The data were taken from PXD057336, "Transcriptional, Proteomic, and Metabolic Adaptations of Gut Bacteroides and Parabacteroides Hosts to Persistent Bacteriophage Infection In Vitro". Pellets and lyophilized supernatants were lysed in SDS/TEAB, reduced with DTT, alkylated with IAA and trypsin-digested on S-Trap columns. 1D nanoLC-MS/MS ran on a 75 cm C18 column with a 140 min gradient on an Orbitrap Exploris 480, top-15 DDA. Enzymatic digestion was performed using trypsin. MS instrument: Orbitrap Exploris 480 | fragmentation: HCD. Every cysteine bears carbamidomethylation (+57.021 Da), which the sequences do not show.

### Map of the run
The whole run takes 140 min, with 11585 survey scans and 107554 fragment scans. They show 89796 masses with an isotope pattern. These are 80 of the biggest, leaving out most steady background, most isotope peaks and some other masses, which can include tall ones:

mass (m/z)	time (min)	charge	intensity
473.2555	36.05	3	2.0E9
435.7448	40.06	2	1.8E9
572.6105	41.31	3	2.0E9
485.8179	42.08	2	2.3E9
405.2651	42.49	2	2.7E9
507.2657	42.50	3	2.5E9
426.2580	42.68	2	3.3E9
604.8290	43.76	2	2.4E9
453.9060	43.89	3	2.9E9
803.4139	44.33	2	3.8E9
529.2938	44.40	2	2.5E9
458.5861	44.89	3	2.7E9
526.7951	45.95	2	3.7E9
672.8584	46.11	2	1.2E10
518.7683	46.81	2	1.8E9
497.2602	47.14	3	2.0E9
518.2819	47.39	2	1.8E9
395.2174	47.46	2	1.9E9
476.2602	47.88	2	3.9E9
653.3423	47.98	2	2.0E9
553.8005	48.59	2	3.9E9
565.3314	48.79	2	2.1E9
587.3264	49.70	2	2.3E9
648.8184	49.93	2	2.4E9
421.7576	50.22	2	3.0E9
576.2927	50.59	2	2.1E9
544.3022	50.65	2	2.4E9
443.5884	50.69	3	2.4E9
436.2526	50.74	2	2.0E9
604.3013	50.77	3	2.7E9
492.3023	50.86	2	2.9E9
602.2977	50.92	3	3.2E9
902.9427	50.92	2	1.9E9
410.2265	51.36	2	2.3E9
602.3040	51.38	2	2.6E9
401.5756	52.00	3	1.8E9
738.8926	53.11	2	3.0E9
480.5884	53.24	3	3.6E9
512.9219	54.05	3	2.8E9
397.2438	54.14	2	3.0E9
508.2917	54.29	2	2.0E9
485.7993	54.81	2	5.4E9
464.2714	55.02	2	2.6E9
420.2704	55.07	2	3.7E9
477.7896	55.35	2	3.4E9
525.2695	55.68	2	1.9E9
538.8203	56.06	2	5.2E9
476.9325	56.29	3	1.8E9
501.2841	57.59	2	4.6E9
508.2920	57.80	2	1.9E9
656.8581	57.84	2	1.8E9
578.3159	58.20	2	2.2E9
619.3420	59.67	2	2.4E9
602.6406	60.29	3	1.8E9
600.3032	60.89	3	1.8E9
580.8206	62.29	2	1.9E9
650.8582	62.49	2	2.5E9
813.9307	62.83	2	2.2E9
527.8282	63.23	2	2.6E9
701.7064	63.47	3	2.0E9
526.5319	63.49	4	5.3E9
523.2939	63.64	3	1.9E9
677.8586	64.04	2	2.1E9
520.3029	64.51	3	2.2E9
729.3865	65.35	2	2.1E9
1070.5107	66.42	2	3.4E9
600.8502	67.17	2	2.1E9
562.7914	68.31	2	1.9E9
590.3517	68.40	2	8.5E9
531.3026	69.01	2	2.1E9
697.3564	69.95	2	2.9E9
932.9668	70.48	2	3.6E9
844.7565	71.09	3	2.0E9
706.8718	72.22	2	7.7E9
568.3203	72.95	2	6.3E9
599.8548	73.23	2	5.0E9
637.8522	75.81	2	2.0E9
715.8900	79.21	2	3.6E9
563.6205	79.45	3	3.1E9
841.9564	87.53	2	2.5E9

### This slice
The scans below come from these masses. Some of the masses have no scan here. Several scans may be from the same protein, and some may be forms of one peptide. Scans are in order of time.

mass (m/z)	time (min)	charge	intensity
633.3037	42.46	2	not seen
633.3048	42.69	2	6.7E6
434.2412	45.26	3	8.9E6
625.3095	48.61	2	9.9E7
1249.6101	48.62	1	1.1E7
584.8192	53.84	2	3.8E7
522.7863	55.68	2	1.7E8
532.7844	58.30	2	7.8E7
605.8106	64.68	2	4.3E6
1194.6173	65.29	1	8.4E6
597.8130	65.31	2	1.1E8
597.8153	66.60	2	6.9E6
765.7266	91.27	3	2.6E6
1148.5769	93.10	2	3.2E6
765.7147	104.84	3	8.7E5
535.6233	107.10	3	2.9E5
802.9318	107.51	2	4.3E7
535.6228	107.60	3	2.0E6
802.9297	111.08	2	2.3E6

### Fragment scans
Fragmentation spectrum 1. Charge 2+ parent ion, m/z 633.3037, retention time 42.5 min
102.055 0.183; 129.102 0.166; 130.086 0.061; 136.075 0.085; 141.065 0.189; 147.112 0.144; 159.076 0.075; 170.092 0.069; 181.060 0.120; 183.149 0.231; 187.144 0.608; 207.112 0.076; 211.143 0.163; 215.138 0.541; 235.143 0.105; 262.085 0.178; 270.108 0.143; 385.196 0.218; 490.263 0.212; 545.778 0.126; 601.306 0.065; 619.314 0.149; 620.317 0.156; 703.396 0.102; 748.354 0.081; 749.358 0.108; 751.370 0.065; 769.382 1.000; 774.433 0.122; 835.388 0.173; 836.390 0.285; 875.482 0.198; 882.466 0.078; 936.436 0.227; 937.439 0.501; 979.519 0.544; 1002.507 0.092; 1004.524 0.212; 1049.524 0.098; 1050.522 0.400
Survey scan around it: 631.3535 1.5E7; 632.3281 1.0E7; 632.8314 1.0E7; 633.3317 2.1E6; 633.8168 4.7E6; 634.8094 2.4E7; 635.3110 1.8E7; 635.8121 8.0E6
Sequences that fit: {"NM[Oxidation]ETATDVAAVK": 0.90}
Source protein: Protein GrpE (grpE, A0A412PC11, Bacteroides intestinalis)
Fragment assignments: [(1004.524, "y10"), (875.482, "y9"), (102.055, "immonium E"), (262.085, "b2"), (129.102, "y1-18"), (147.112, "y1"), (774.433, "y8"), (703.396, "y7"), (601.306, "prec-64^2"), (130.086, "y1-17")]

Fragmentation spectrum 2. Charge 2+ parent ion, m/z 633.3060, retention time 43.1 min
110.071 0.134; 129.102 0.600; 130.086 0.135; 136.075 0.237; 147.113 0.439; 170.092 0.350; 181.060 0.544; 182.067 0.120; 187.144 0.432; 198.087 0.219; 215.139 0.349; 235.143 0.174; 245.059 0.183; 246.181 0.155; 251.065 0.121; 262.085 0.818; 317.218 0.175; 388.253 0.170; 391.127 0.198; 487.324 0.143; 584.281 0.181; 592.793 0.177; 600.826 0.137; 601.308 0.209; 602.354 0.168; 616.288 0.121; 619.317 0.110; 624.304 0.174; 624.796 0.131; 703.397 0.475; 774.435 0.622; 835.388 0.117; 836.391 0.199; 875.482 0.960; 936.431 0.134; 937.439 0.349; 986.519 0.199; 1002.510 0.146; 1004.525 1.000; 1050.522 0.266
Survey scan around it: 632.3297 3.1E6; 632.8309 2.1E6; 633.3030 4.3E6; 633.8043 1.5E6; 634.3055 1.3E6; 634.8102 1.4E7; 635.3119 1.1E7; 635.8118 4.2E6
Same precursor as scan 1. Shared peaks include that scan's b2, y1, y7, y8, y9 and y10.
Sequences that fit: {"NM[Oxidation]ETATDVAAVK": 0.99}
Source protein: Protein GrpE (grpE, A0A412PC11, Bacteroides intestinalis)
Fragment assignments: [(1004.525, "y10"), (875.482, "y9"), (262.085, "b2"), (774.435, "y8"), (129.102, "y1-18"), (703.397, "y7"), (147.113, "y1"), (198.087, "b2-64"), (601.308, "prec-64^2"), (986.519, "y10-18"), (391.127, "b3"), (245.059, "b2-17"), (317.218, "y3"), (624.304, "prec-18^2"), (388.253, "y4"), (602.354, "y6"), (246.181, "y2"), (487.324, "y5"), (130.086, "y1-17"), (624.796, "prec-17^2")]

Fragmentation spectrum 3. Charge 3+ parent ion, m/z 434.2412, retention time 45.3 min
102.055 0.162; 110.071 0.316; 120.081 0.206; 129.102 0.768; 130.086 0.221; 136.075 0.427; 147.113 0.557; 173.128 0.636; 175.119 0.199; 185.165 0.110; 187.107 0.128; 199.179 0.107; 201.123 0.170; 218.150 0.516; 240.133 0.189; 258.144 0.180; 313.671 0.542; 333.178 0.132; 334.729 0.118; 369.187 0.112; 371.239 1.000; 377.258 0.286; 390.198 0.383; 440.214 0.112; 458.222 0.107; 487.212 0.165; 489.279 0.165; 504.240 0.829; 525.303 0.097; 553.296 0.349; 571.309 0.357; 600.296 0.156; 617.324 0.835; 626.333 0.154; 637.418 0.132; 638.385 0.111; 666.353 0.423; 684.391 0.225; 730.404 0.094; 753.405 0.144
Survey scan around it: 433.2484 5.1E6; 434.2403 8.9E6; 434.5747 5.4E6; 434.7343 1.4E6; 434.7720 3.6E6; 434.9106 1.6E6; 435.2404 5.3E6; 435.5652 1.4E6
Sequences that fit: {"EKAELILNGGEK": 0.99}
Source protein: Protein GrpE (grpE, A0A412PC11, Bacteroides intestinalis)
Fragment assignments: [(617.324, "y6"), (504.240, "y5"), (129.102, "y1-18"), (147.113, "y1"), (390.198, "y4"), (571.309, "b5"), (553.296, "b5-18"), (684.391, "b6"), (130.086, "y1-17"), (240.133, "b2-18"), (258.144, "b2"), (487.212, "y5-17"), (102.055, "a1"), (600.296, "y6-17"), (333.178, "y3"), (440.214, "b4-18"), (458.222, "b4"), (730.404, "y7")]

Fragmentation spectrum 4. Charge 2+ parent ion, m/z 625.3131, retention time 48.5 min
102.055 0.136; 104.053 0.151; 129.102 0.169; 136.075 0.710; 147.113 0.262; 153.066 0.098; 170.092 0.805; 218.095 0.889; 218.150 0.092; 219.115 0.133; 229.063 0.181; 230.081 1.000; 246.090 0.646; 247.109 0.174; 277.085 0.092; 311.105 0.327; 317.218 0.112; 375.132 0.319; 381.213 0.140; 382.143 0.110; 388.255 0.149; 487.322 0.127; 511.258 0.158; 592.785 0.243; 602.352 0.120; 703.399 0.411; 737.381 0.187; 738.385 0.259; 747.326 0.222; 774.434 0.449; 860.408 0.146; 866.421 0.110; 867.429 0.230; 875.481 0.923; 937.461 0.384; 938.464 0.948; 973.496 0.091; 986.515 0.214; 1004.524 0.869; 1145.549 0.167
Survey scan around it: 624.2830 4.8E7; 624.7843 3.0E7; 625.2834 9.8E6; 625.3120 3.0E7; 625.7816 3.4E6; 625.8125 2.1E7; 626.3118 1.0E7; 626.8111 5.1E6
Relative to scan 1, the neutral mass is about 15.98 Da lighter. Recurring here: that scan's y1, y7, y8, y9 and y10.
Sequences that fit: {"NMETATDVAAVK": 0.90}
Source protein: Protein GrpE (grpE, A0A412PC11, Bacteroides intestinalis)
Fragment assignments: [(875.481, "y9"), (218.095, "a2"), (1004.524, "y10"), (246.090, "b2"), (774.434, "y8"), (703.399, "y7"), (375.132, "b3"), (147.113, "y1"), (986.515, "y10-18"), (229.063, "b2-17"), (129.102, "y1-18"), (104.053, "immonium M"), (388.255, "y4"), (102.055, "immonium E"), (487.322, "y5"), (602.352, "y6"), (317.218, "y3")]
Probably mixed in: YM[Oxidation]AEGAVEYAK, charge 2, m/z 624.28; its peaks: y2 218.150, b2 311.105, y3 381.213, b3 382.143, y7 737.381, y8 866.421, y9 937.461

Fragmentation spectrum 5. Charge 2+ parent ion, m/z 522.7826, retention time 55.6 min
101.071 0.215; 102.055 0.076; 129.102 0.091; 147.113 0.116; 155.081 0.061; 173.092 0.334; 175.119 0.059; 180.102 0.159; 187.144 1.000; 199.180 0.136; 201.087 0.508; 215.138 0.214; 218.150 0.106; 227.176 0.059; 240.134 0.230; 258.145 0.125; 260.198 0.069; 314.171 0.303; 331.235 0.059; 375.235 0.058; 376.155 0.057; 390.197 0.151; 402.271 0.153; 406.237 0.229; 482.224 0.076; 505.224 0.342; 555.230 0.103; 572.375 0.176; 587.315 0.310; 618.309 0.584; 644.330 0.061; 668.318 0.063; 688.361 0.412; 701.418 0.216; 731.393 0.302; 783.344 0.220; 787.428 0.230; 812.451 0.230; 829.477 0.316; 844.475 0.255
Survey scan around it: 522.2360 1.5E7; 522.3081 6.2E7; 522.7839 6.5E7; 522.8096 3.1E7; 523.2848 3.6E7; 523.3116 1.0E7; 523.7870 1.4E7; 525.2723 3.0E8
Sequences that fit: {"AELILN[Deamidated]GGEK": 0.99}
Source protein: Protein GrpE (grpE, A0A412PC11, Bacteroides intestinalis)
Fragment assignments: [(618.309, "y6"), (201.087, "b2"), (505.224, "y5"), (173.092, "a2"), (314.171, "b3"), (731.393, "y7"), (844.475, "y8"), (390.197, "y4"), (258.145, "y2-18"), (147.113, "y1"), (129.102, "y1-18"), (102.055, "immonium E")]

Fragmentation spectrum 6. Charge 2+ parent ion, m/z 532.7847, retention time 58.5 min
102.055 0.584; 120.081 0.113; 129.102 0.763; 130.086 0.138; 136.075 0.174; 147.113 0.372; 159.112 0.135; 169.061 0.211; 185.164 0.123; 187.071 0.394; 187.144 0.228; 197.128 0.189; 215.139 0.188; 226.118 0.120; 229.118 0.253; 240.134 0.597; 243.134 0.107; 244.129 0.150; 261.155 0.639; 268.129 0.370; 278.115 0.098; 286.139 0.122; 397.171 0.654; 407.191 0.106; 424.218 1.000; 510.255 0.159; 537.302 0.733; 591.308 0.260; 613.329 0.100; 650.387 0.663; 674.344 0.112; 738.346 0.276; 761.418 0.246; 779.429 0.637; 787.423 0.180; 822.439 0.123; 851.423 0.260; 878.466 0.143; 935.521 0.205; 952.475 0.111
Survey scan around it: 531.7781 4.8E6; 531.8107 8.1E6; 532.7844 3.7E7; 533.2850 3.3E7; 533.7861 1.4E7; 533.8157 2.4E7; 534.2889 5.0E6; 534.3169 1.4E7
Sequences that fit: {"EGVELIYNK": 0.99}
Source protein: Protein GrpE (grpE, A0A412PC11, Bacteroides intestinalis)
Fragment assignments: [(424.218, "y3"), (129.102, "y1-18"), (537.302, "y4"), (650.387, "y5"), (397.171, "b4-18"), (261.155, "y2"), (779.429, "y6"), (102.055, "a1"), (187.071, "b2"), (147.113, "y1"), (268.129, "b3-18"), (229.118, "VE internal"), (761.418, "y6-18"), (169.061, "b2-18"), (935.521, "y8"), (136.075, "immonium Y"), (510.255, "b5-18"), (244.129, "y2-17"), (130.086, "y1-17"), (286.139, "b3"), (243.134, "EL internal"), (407.191, "y3-17"), (278.115, "YN internal")]
Probably mixed in: LTLM[Oxidation]SESLR, charge 2, m/z 533.28; its peaks: b2 215.139, y5 591.308, y6 738.346, y7 851.423, y8 952.475

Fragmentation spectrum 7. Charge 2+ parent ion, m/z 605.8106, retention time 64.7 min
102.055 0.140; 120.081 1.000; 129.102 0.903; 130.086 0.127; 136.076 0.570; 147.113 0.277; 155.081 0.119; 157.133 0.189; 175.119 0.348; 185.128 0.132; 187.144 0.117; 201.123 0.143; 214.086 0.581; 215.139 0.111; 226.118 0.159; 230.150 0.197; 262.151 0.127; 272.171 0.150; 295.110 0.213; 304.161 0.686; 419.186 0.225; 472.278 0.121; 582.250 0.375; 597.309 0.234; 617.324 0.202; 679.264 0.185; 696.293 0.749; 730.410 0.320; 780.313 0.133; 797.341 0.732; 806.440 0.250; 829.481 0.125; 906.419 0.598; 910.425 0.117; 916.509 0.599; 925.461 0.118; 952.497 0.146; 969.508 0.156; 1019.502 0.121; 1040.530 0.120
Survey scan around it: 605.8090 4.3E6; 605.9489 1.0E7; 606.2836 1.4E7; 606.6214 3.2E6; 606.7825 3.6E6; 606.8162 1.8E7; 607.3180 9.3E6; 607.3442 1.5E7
Sequences that fit: {"FM[Oxidation]SVLAQDGVK": 0.99}
Source protein: Protein GrpE (grpE, A0A412PC11, Bacteroides intestinalis)
Fragment assignments: [(120.081, "immonium F"), (129.102, "y1-18"), (916.509, "y9"), (730.410, "y7"), (147.113, "y1"), (295.110, "b2"), (617.324, "y6"), (130.086, "y1-17"), (829.481, "y8")]

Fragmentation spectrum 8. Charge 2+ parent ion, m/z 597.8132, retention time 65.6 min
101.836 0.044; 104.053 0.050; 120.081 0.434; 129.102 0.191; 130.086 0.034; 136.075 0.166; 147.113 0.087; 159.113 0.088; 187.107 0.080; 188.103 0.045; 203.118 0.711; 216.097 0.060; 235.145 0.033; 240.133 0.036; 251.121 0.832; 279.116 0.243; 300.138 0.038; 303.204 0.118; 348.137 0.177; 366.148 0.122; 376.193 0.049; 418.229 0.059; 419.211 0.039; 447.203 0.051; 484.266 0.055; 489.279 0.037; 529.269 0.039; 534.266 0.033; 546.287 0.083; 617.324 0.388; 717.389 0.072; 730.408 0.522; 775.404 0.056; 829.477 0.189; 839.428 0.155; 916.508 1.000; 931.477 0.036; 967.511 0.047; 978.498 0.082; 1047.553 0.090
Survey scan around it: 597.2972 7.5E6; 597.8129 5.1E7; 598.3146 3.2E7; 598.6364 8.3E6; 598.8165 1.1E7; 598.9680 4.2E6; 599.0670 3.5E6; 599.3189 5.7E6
Compared with scan 7, the neutral mass is about 15.99 Da lighter. Shared peaks include that scan's y1, y6, y7, y8 and y9. Moved by the same mass: scan 7's b2 to 279.116.
Sequences that fit: {"FMSVLAQDGVK": 0.99}
Source protein: Protein GrpE (grpE, A0A412PC11, Bacteroides intestinalis)
Fragment assignments: [(916.508, "y9"), (251.121, "a2"), (730.408, "y7"), (120.081, "immonium F"), (617.324, "y6"), (279.116, "b2"), (129.102, "y1-18"), (829.477, "y8"), (348.137, "b3-18"), (366.148, "b3"), (303.204, "y3"), (1047.553, "y10"), (159.113, "SV-28 internal"), (147.113, "y1"), (546.287, "y5"), (187.107, "SV internal"), (418.229, "y4"), (447.203, "b4-18"), (104.053, "immonium M"), (130.086, "y1-17")]

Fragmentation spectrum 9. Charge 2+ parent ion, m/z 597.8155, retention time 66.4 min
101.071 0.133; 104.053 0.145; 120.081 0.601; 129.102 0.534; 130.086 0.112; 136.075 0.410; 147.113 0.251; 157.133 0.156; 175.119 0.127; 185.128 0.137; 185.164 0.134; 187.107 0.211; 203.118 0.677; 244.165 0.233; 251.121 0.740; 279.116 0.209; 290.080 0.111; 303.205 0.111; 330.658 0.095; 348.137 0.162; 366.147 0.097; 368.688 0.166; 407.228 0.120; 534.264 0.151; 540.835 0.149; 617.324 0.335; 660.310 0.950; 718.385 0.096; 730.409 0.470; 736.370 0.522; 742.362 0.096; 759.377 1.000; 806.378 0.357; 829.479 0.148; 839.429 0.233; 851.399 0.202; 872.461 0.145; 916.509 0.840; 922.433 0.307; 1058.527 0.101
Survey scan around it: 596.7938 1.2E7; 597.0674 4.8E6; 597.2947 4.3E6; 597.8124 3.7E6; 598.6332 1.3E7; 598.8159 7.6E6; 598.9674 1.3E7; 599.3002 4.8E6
The same precursor as scan 8. The peaks in common include scan 8's b2, b3, y1, y3, y6, y7, y8 and y9.
Sequences that fit: {"FMSVLAQDGVK": 0.99}
Source protein: Protein GrpE (grpE, A0A412PC11, Bacteroides intestinalis)
Fragment assignments: [(759.377, "b7-18"), (916.509, "y9"), (251.121, "a2"), (120.081, "immonium F"), (129.102, "y1-18"), (730.409, "y7"), (617.324, "y6"), (147.113, "y1"), (187.107, "SV internal"), (279.116, "b2"), (348.137, "b3-18"), (157.133, "LA-28 internal"), (829.479, "y8"), (104.053, "immonium M"), (185.128, "LA internal"), (101.071, "immonium Q"), (130.086, "y1-17"), (303.205, "y3"), (366.147, "b3")]
Probably mixed in: QRPYDVIADPTMYPK, charge 3, m/z 598.63; its peaks: y2 244.165, y3 407.228, b5 660.310, y6 736.370, y7 851.399, b7 872.461, y8 922.433, b9 1058.527

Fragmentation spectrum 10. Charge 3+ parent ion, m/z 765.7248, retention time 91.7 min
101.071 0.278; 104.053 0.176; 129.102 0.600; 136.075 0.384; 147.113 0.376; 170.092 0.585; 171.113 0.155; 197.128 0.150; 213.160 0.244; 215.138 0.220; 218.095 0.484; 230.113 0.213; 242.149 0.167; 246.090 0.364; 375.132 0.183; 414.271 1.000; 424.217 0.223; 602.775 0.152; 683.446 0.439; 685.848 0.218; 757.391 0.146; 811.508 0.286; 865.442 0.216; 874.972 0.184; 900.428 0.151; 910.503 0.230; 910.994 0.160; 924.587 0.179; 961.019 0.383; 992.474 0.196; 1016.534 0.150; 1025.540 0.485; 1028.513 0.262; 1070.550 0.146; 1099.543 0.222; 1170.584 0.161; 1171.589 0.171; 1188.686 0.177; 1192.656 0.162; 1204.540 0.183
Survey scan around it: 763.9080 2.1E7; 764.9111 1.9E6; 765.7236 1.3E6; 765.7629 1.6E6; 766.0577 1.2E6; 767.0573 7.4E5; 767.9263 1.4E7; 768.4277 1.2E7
Compared with scan 4, the neutral mass is about 1045.54 Da heavier. Recurring here: that scan's b2, b3 and y1.
Sequences that fit: {"NMETATDVAAVKEGVELIYNK": 0.90}
Source protein: Protein GrpE (grpE, A0A412PC11, Bacteroides intestinalis)
Fragment assignments: [(129.102, "y1-18"), (1025.540, "y19^2"), (218.095, "a2"), (136.075, "immonium Y"), (961.019, "y18^2"), (147.113, "y1"), (246.090, "b2"), (910.503, "y17^2"), (424.217, "y3"), (874.972, "y16^2"), (375.132, "b3"), (104.053, "immonium M"), (242.149, "VAA internal"), (1192.656, "y10"), (1016.534, "y19-18^2")]
Probably mixed in: EIESRPVTSATQALQGLVPGLK, charge 3, m/z 765.42; its peaks: y4 414.271, y7 683.446, y8 811.508, y9 924.587, b10 1070.550, b11 1171.589

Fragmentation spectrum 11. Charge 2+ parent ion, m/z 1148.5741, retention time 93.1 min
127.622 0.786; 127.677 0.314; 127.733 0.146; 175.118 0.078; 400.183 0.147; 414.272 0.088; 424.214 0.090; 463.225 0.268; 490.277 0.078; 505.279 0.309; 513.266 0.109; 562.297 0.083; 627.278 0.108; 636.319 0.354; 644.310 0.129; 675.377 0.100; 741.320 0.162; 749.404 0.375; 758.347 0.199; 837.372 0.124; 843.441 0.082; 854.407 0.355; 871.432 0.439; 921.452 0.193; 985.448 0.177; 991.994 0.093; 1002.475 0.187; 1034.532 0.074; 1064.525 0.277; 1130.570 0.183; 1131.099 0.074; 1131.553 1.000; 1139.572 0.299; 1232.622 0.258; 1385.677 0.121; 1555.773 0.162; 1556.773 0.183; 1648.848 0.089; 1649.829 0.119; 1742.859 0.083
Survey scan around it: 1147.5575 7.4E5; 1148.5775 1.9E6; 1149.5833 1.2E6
Sequences that fit: {"NMETATDVAAVKEGVELIYNK with an M+1 precursor": 0.25, "N[Deamidated]METATDVAAVKEGVELIYNK": 0.10, "NMETATDVAAVKEGVELIYN[Deamidated]K": 0.05, "IAIDGWFTLTMPDFNQRNR with an M+1 precursor": 0.05}
Source protein: Protein GrpE (grpE, A0A412PC11, Bacteroides intestinalis), if the peptide is right
Fragment assignments for the first candidate: [(871.432, "b17-17^2"), (1139.572, "prec-17^2"), (424.214, "y3")]

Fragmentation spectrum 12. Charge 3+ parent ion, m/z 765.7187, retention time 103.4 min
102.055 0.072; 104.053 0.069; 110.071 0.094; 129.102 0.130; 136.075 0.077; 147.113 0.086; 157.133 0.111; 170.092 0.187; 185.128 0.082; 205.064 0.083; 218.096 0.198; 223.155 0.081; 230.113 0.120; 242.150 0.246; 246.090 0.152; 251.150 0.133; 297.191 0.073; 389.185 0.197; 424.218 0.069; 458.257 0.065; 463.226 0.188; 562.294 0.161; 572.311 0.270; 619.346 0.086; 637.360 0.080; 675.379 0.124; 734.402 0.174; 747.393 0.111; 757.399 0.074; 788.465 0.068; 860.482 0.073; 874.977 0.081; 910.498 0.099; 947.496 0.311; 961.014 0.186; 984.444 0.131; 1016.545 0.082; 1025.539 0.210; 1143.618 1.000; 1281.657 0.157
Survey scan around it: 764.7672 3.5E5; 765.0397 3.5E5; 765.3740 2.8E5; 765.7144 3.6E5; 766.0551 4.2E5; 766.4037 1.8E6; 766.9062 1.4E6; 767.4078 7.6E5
The same precursor as scan 10, but 12 min later. Recurring here: scan 10's b2, y1, y3, y16^2, y17^2, y18^2 and y19^2.
Sequences that fit: {"NMETATDVAAVKEGVELIYNK": 0.90}
Source protein: Protein GrpE (grpE, A0A412PC11, Bacteroides intestinalis)
Fragment assignments: [(242.150, "VAA internal"), (1025.539, "y19^2"), (218.096, "a2"), (961.014, "y18^2"), (246.090, "b2"), (129.102, "y1-18"), (910.498, "y17^2"), (147.113, "y1"), (1016.545, "y19-18^2"), (874.977, "y16^2"), (637.360, "y11-18^2"), (136.075, "immonium Y"), (860.482, "y7-18"), (102.055, "immonium E"), (424.218, "y3"), (104.053, "immonium M")]
Probably mixed in: AMSDAGLSNSDIDEVILVGGSSR, charge 3, m/z 765.04; its peaks: y5 463.226, y6 562.294, y7 675.379, y8 788.465

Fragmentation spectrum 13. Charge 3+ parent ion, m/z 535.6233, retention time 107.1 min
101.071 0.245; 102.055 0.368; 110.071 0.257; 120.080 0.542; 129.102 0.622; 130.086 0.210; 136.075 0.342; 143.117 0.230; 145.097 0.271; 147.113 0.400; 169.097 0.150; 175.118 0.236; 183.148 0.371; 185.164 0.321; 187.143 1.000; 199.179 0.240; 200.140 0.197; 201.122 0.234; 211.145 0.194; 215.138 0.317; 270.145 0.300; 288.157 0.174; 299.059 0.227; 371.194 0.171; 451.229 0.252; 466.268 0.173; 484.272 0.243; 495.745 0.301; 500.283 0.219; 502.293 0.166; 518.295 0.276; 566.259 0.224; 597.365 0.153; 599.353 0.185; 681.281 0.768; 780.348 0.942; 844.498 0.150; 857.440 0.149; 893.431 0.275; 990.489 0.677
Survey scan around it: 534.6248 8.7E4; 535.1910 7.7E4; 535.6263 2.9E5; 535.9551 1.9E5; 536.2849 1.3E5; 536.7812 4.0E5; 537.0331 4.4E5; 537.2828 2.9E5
Sequences that fit: {"TISSILPIVDDFER": 0.99}
Source protein: Protein GrpE (grpE, A0A412PC11, Bacteroides intestinalis)
Fragment assignments: [(187.143, "a2"), (780.348, "y6"), (681.281, "y5"), (990.489, "y8"), (120.080, "immonium F"), (183.148, "LP-28 internal"), (102.055, "immonium E"), (215.138, "b2"), (495.745, "y8^2"), (270.145, "ISS-18 internal"), (893.431, "y7"), (451.229, "y3"), (484.272, "b5-18"), (175.118, "y1"), (201.122, "IS internal"), (566.259, "y4"), (211.145, "LP internal"), (288.157, "ISS internal"), (371.194, "b4-18")]

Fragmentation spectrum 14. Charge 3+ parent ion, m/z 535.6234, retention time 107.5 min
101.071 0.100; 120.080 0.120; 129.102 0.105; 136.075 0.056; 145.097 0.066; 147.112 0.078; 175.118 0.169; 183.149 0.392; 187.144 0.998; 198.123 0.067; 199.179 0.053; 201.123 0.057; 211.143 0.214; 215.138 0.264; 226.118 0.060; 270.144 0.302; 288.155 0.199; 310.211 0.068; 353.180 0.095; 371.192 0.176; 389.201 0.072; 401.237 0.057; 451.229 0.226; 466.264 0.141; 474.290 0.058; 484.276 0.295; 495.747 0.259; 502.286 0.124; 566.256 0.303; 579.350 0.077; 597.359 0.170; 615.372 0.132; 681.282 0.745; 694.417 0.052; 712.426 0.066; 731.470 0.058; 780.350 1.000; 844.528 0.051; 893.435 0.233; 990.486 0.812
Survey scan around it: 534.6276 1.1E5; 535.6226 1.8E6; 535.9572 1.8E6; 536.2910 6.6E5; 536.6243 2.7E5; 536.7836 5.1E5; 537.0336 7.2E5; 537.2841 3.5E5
The same precursor as scan 13 and at about the same time. Shared peaks include scan 13's y1, y3, y4, y5, y6, y7, y8 and y8^2.
Sequences that fit: {"TISSILPIVDDFER": 0.99}
Source protein: Protein GrpE (grpE, A0A412PC11, Bacteroides intestinalis)
Fragment assignments: [(780.350, "y6"), (187.144, "a2"), (990.486, "y8"), (681.282, "y5"), (183.149, "LP-28 internal"), (566.256, "y4"), (270.144, "ISS-18 internal"), (484.276, "b5-18"), (215.138, "b2"), (495.747, "y8^2"), (893.435, "y7"), (451.229, "y3"), (211.143, "LP internal"), (288.155, "ISS internal"), (371.192, "b4-18"), (597.359, "b6-18"), (175.118, "y1"), (615.372, "b6"), (502.286, "b5"), (120.080, "immonium F"), (389.201, "b4"), (310.211, "PIV internal"), (712.426, "b7"), (226.118, "y3^2"), (474.290, "a5"), (201.123, "IS internal"), (401.237, "ISSI internal"), (694.417, "b7-18")]

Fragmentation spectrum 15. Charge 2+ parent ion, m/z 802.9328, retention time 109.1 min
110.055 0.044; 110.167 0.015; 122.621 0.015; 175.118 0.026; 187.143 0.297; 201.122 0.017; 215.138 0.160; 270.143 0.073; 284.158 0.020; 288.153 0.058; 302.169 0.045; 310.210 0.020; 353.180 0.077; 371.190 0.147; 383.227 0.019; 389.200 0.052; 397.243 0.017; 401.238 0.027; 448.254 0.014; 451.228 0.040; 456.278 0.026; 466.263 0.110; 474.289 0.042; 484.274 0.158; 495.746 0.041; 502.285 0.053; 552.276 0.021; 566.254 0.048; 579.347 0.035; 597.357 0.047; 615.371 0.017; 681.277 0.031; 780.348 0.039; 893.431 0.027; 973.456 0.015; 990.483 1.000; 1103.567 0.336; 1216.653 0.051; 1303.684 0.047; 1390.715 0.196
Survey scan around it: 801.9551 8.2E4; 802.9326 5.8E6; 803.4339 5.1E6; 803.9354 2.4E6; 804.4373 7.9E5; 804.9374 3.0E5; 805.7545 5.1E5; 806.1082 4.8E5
Same neutral mass as scan 14, at another charge, but 2 min later. Recurring here: that scan's y1, y3, y4, y5, y6, y7, y8 and y8^2.
Sequences that fit: {"TISSILPIVDDFER": 0.99}
Source protein: Protein GrpE (grpE, A0A412PC11, Bacteroides intestinalis)
Fragment assignments: [(990.483, "y8"), (1103.567, "y9"), (187.143, "a2"), (1390.715, "y12"), (215.138, "b2"), (484.274, "b5-18"), (371.190, "b4-18"), (270.143, "ISS-18 internal"), (288.153, "ISS internal"), (502.285, "b5"), (389.200, "b4"), (1216.653, "y10"), (566.254, "y4"), (1303.684, "y11"), (597.357, "b6-18"), (302.169, "b3"), (474.289, "a5"), (495.746, "y8^2"), (451.228, "y3"), (780.348, "y6"), (681.277, "y5"), (401.238, "ISSI internal"), (893.431, "y7"), (175.118, "y1"), (310.210, "PIV internal"), (284.158, "b3-18"), (201.122, "IS internal"), (615.371, "b6"), (973.456, "y8-17")]

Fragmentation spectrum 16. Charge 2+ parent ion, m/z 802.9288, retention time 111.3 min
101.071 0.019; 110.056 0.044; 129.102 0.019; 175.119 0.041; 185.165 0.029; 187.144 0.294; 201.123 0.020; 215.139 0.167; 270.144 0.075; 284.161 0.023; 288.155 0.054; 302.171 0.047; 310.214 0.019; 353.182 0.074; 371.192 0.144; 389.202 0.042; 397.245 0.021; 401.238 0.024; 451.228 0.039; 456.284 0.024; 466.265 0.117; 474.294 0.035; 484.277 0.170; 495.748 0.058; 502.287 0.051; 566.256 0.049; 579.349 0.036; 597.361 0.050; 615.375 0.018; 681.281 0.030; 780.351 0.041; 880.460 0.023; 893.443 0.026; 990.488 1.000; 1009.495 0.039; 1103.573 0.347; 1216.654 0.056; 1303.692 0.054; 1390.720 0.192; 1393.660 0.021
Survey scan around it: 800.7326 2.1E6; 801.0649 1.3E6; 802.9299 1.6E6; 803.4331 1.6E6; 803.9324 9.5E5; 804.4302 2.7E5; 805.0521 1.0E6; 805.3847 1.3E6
The same neutral mass as scan 13, in a different charge state, but 4 min later. The peaks in common include that scan's y1, y3, y4, y5, y6, y7, y8 and y8^2.
Sequences that fit: {"TISSILPIVDDFER": 0.99}
Source protein: Protein GrpE (grpE, A0A412PC11, Bacteroides intestinalis)
Fragment assignments: [(990.488, "y8"), (1103.573, "y9"), (187.144, "a2"), (1390.720, "y12"), (484.277, "b5-18"), (215.139, "b2"), (371.192, "b4-18"), (270.144, "ISS-18 internal"), (495.748, "y8^2"), (1216.654, "y10"), (288.155, "ISS internal"), (1303.692, "y11"), (502.287, "b5"), (597.361, "b6-18"), (566.256, "y4"), (302.171, "b3"), (389.202, "b4"), (780.351, "y6"), (175.119, "y1"), (451.228, "y3"), (474.294, "a5"), (681.281, "y5"), (893.443, "y7"), (401.238, "ISSI internal"), (284.161, "b3-18"), (201.123, "IS internal"), (310.214, "PIV internal"), (615.375, "b6")]

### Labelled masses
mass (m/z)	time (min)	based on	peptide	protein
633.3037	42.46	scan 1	NM[Oxidation]ETATDVAAVK	grpE
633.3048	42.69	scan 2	NM[Oxidation]ETATDVAAVK	grpE
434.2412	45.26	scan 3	EKAELILNGGEK	grpE
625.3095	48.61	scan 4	NMETATDVAAVK	grpE
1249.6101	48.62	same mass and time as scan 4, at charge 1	NMETATDVAAVK	grpE
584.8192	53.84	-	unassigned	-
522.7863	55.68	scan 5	AELILN[Deamidated]GGEK	grpE
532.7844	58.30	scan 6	EGVELIYNK	grpE
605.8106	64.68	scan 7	FM[Oxidation]SVLAQDGVK	grpE
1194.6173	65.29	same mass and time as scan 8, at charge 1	FMSVLAQDGVK	grpE
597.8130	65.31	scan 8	FMSVLAQDGVK	grpE
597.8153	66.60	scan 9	FMSVLAQDGVK	grpE
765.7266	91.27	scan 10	NMETATDVAAVKEGVELIYNK	grpE
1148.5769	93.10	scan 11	NMETATDVAAVKEGVELIYNK with an M+1 precursor (only a guess)	grpE, if the peptide is right
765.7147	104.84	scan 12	NMETATDVAAVKEGVELIYNK	grpE
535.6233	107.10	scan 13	TISSILPIVDDFER	grpE
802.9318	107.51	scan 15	TISSILPIVDDFER	grpE
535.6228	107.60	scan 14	TISSILPIVDDFER	grpE
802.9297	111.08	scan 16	TISSILPIVDDFER	grpE

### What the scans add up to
- Scans 1, 2, 3, 4, 5, 6, 7, 8, 9, 10, 12, 13, 14, 15 and 16: 7 peptides of Protein GrpE (grpE, A0A412PC11, Bacteroides intestinalis). These scans cover residues 95-120 and 124-155 of its 210 residues. Scan 11 may belong here too.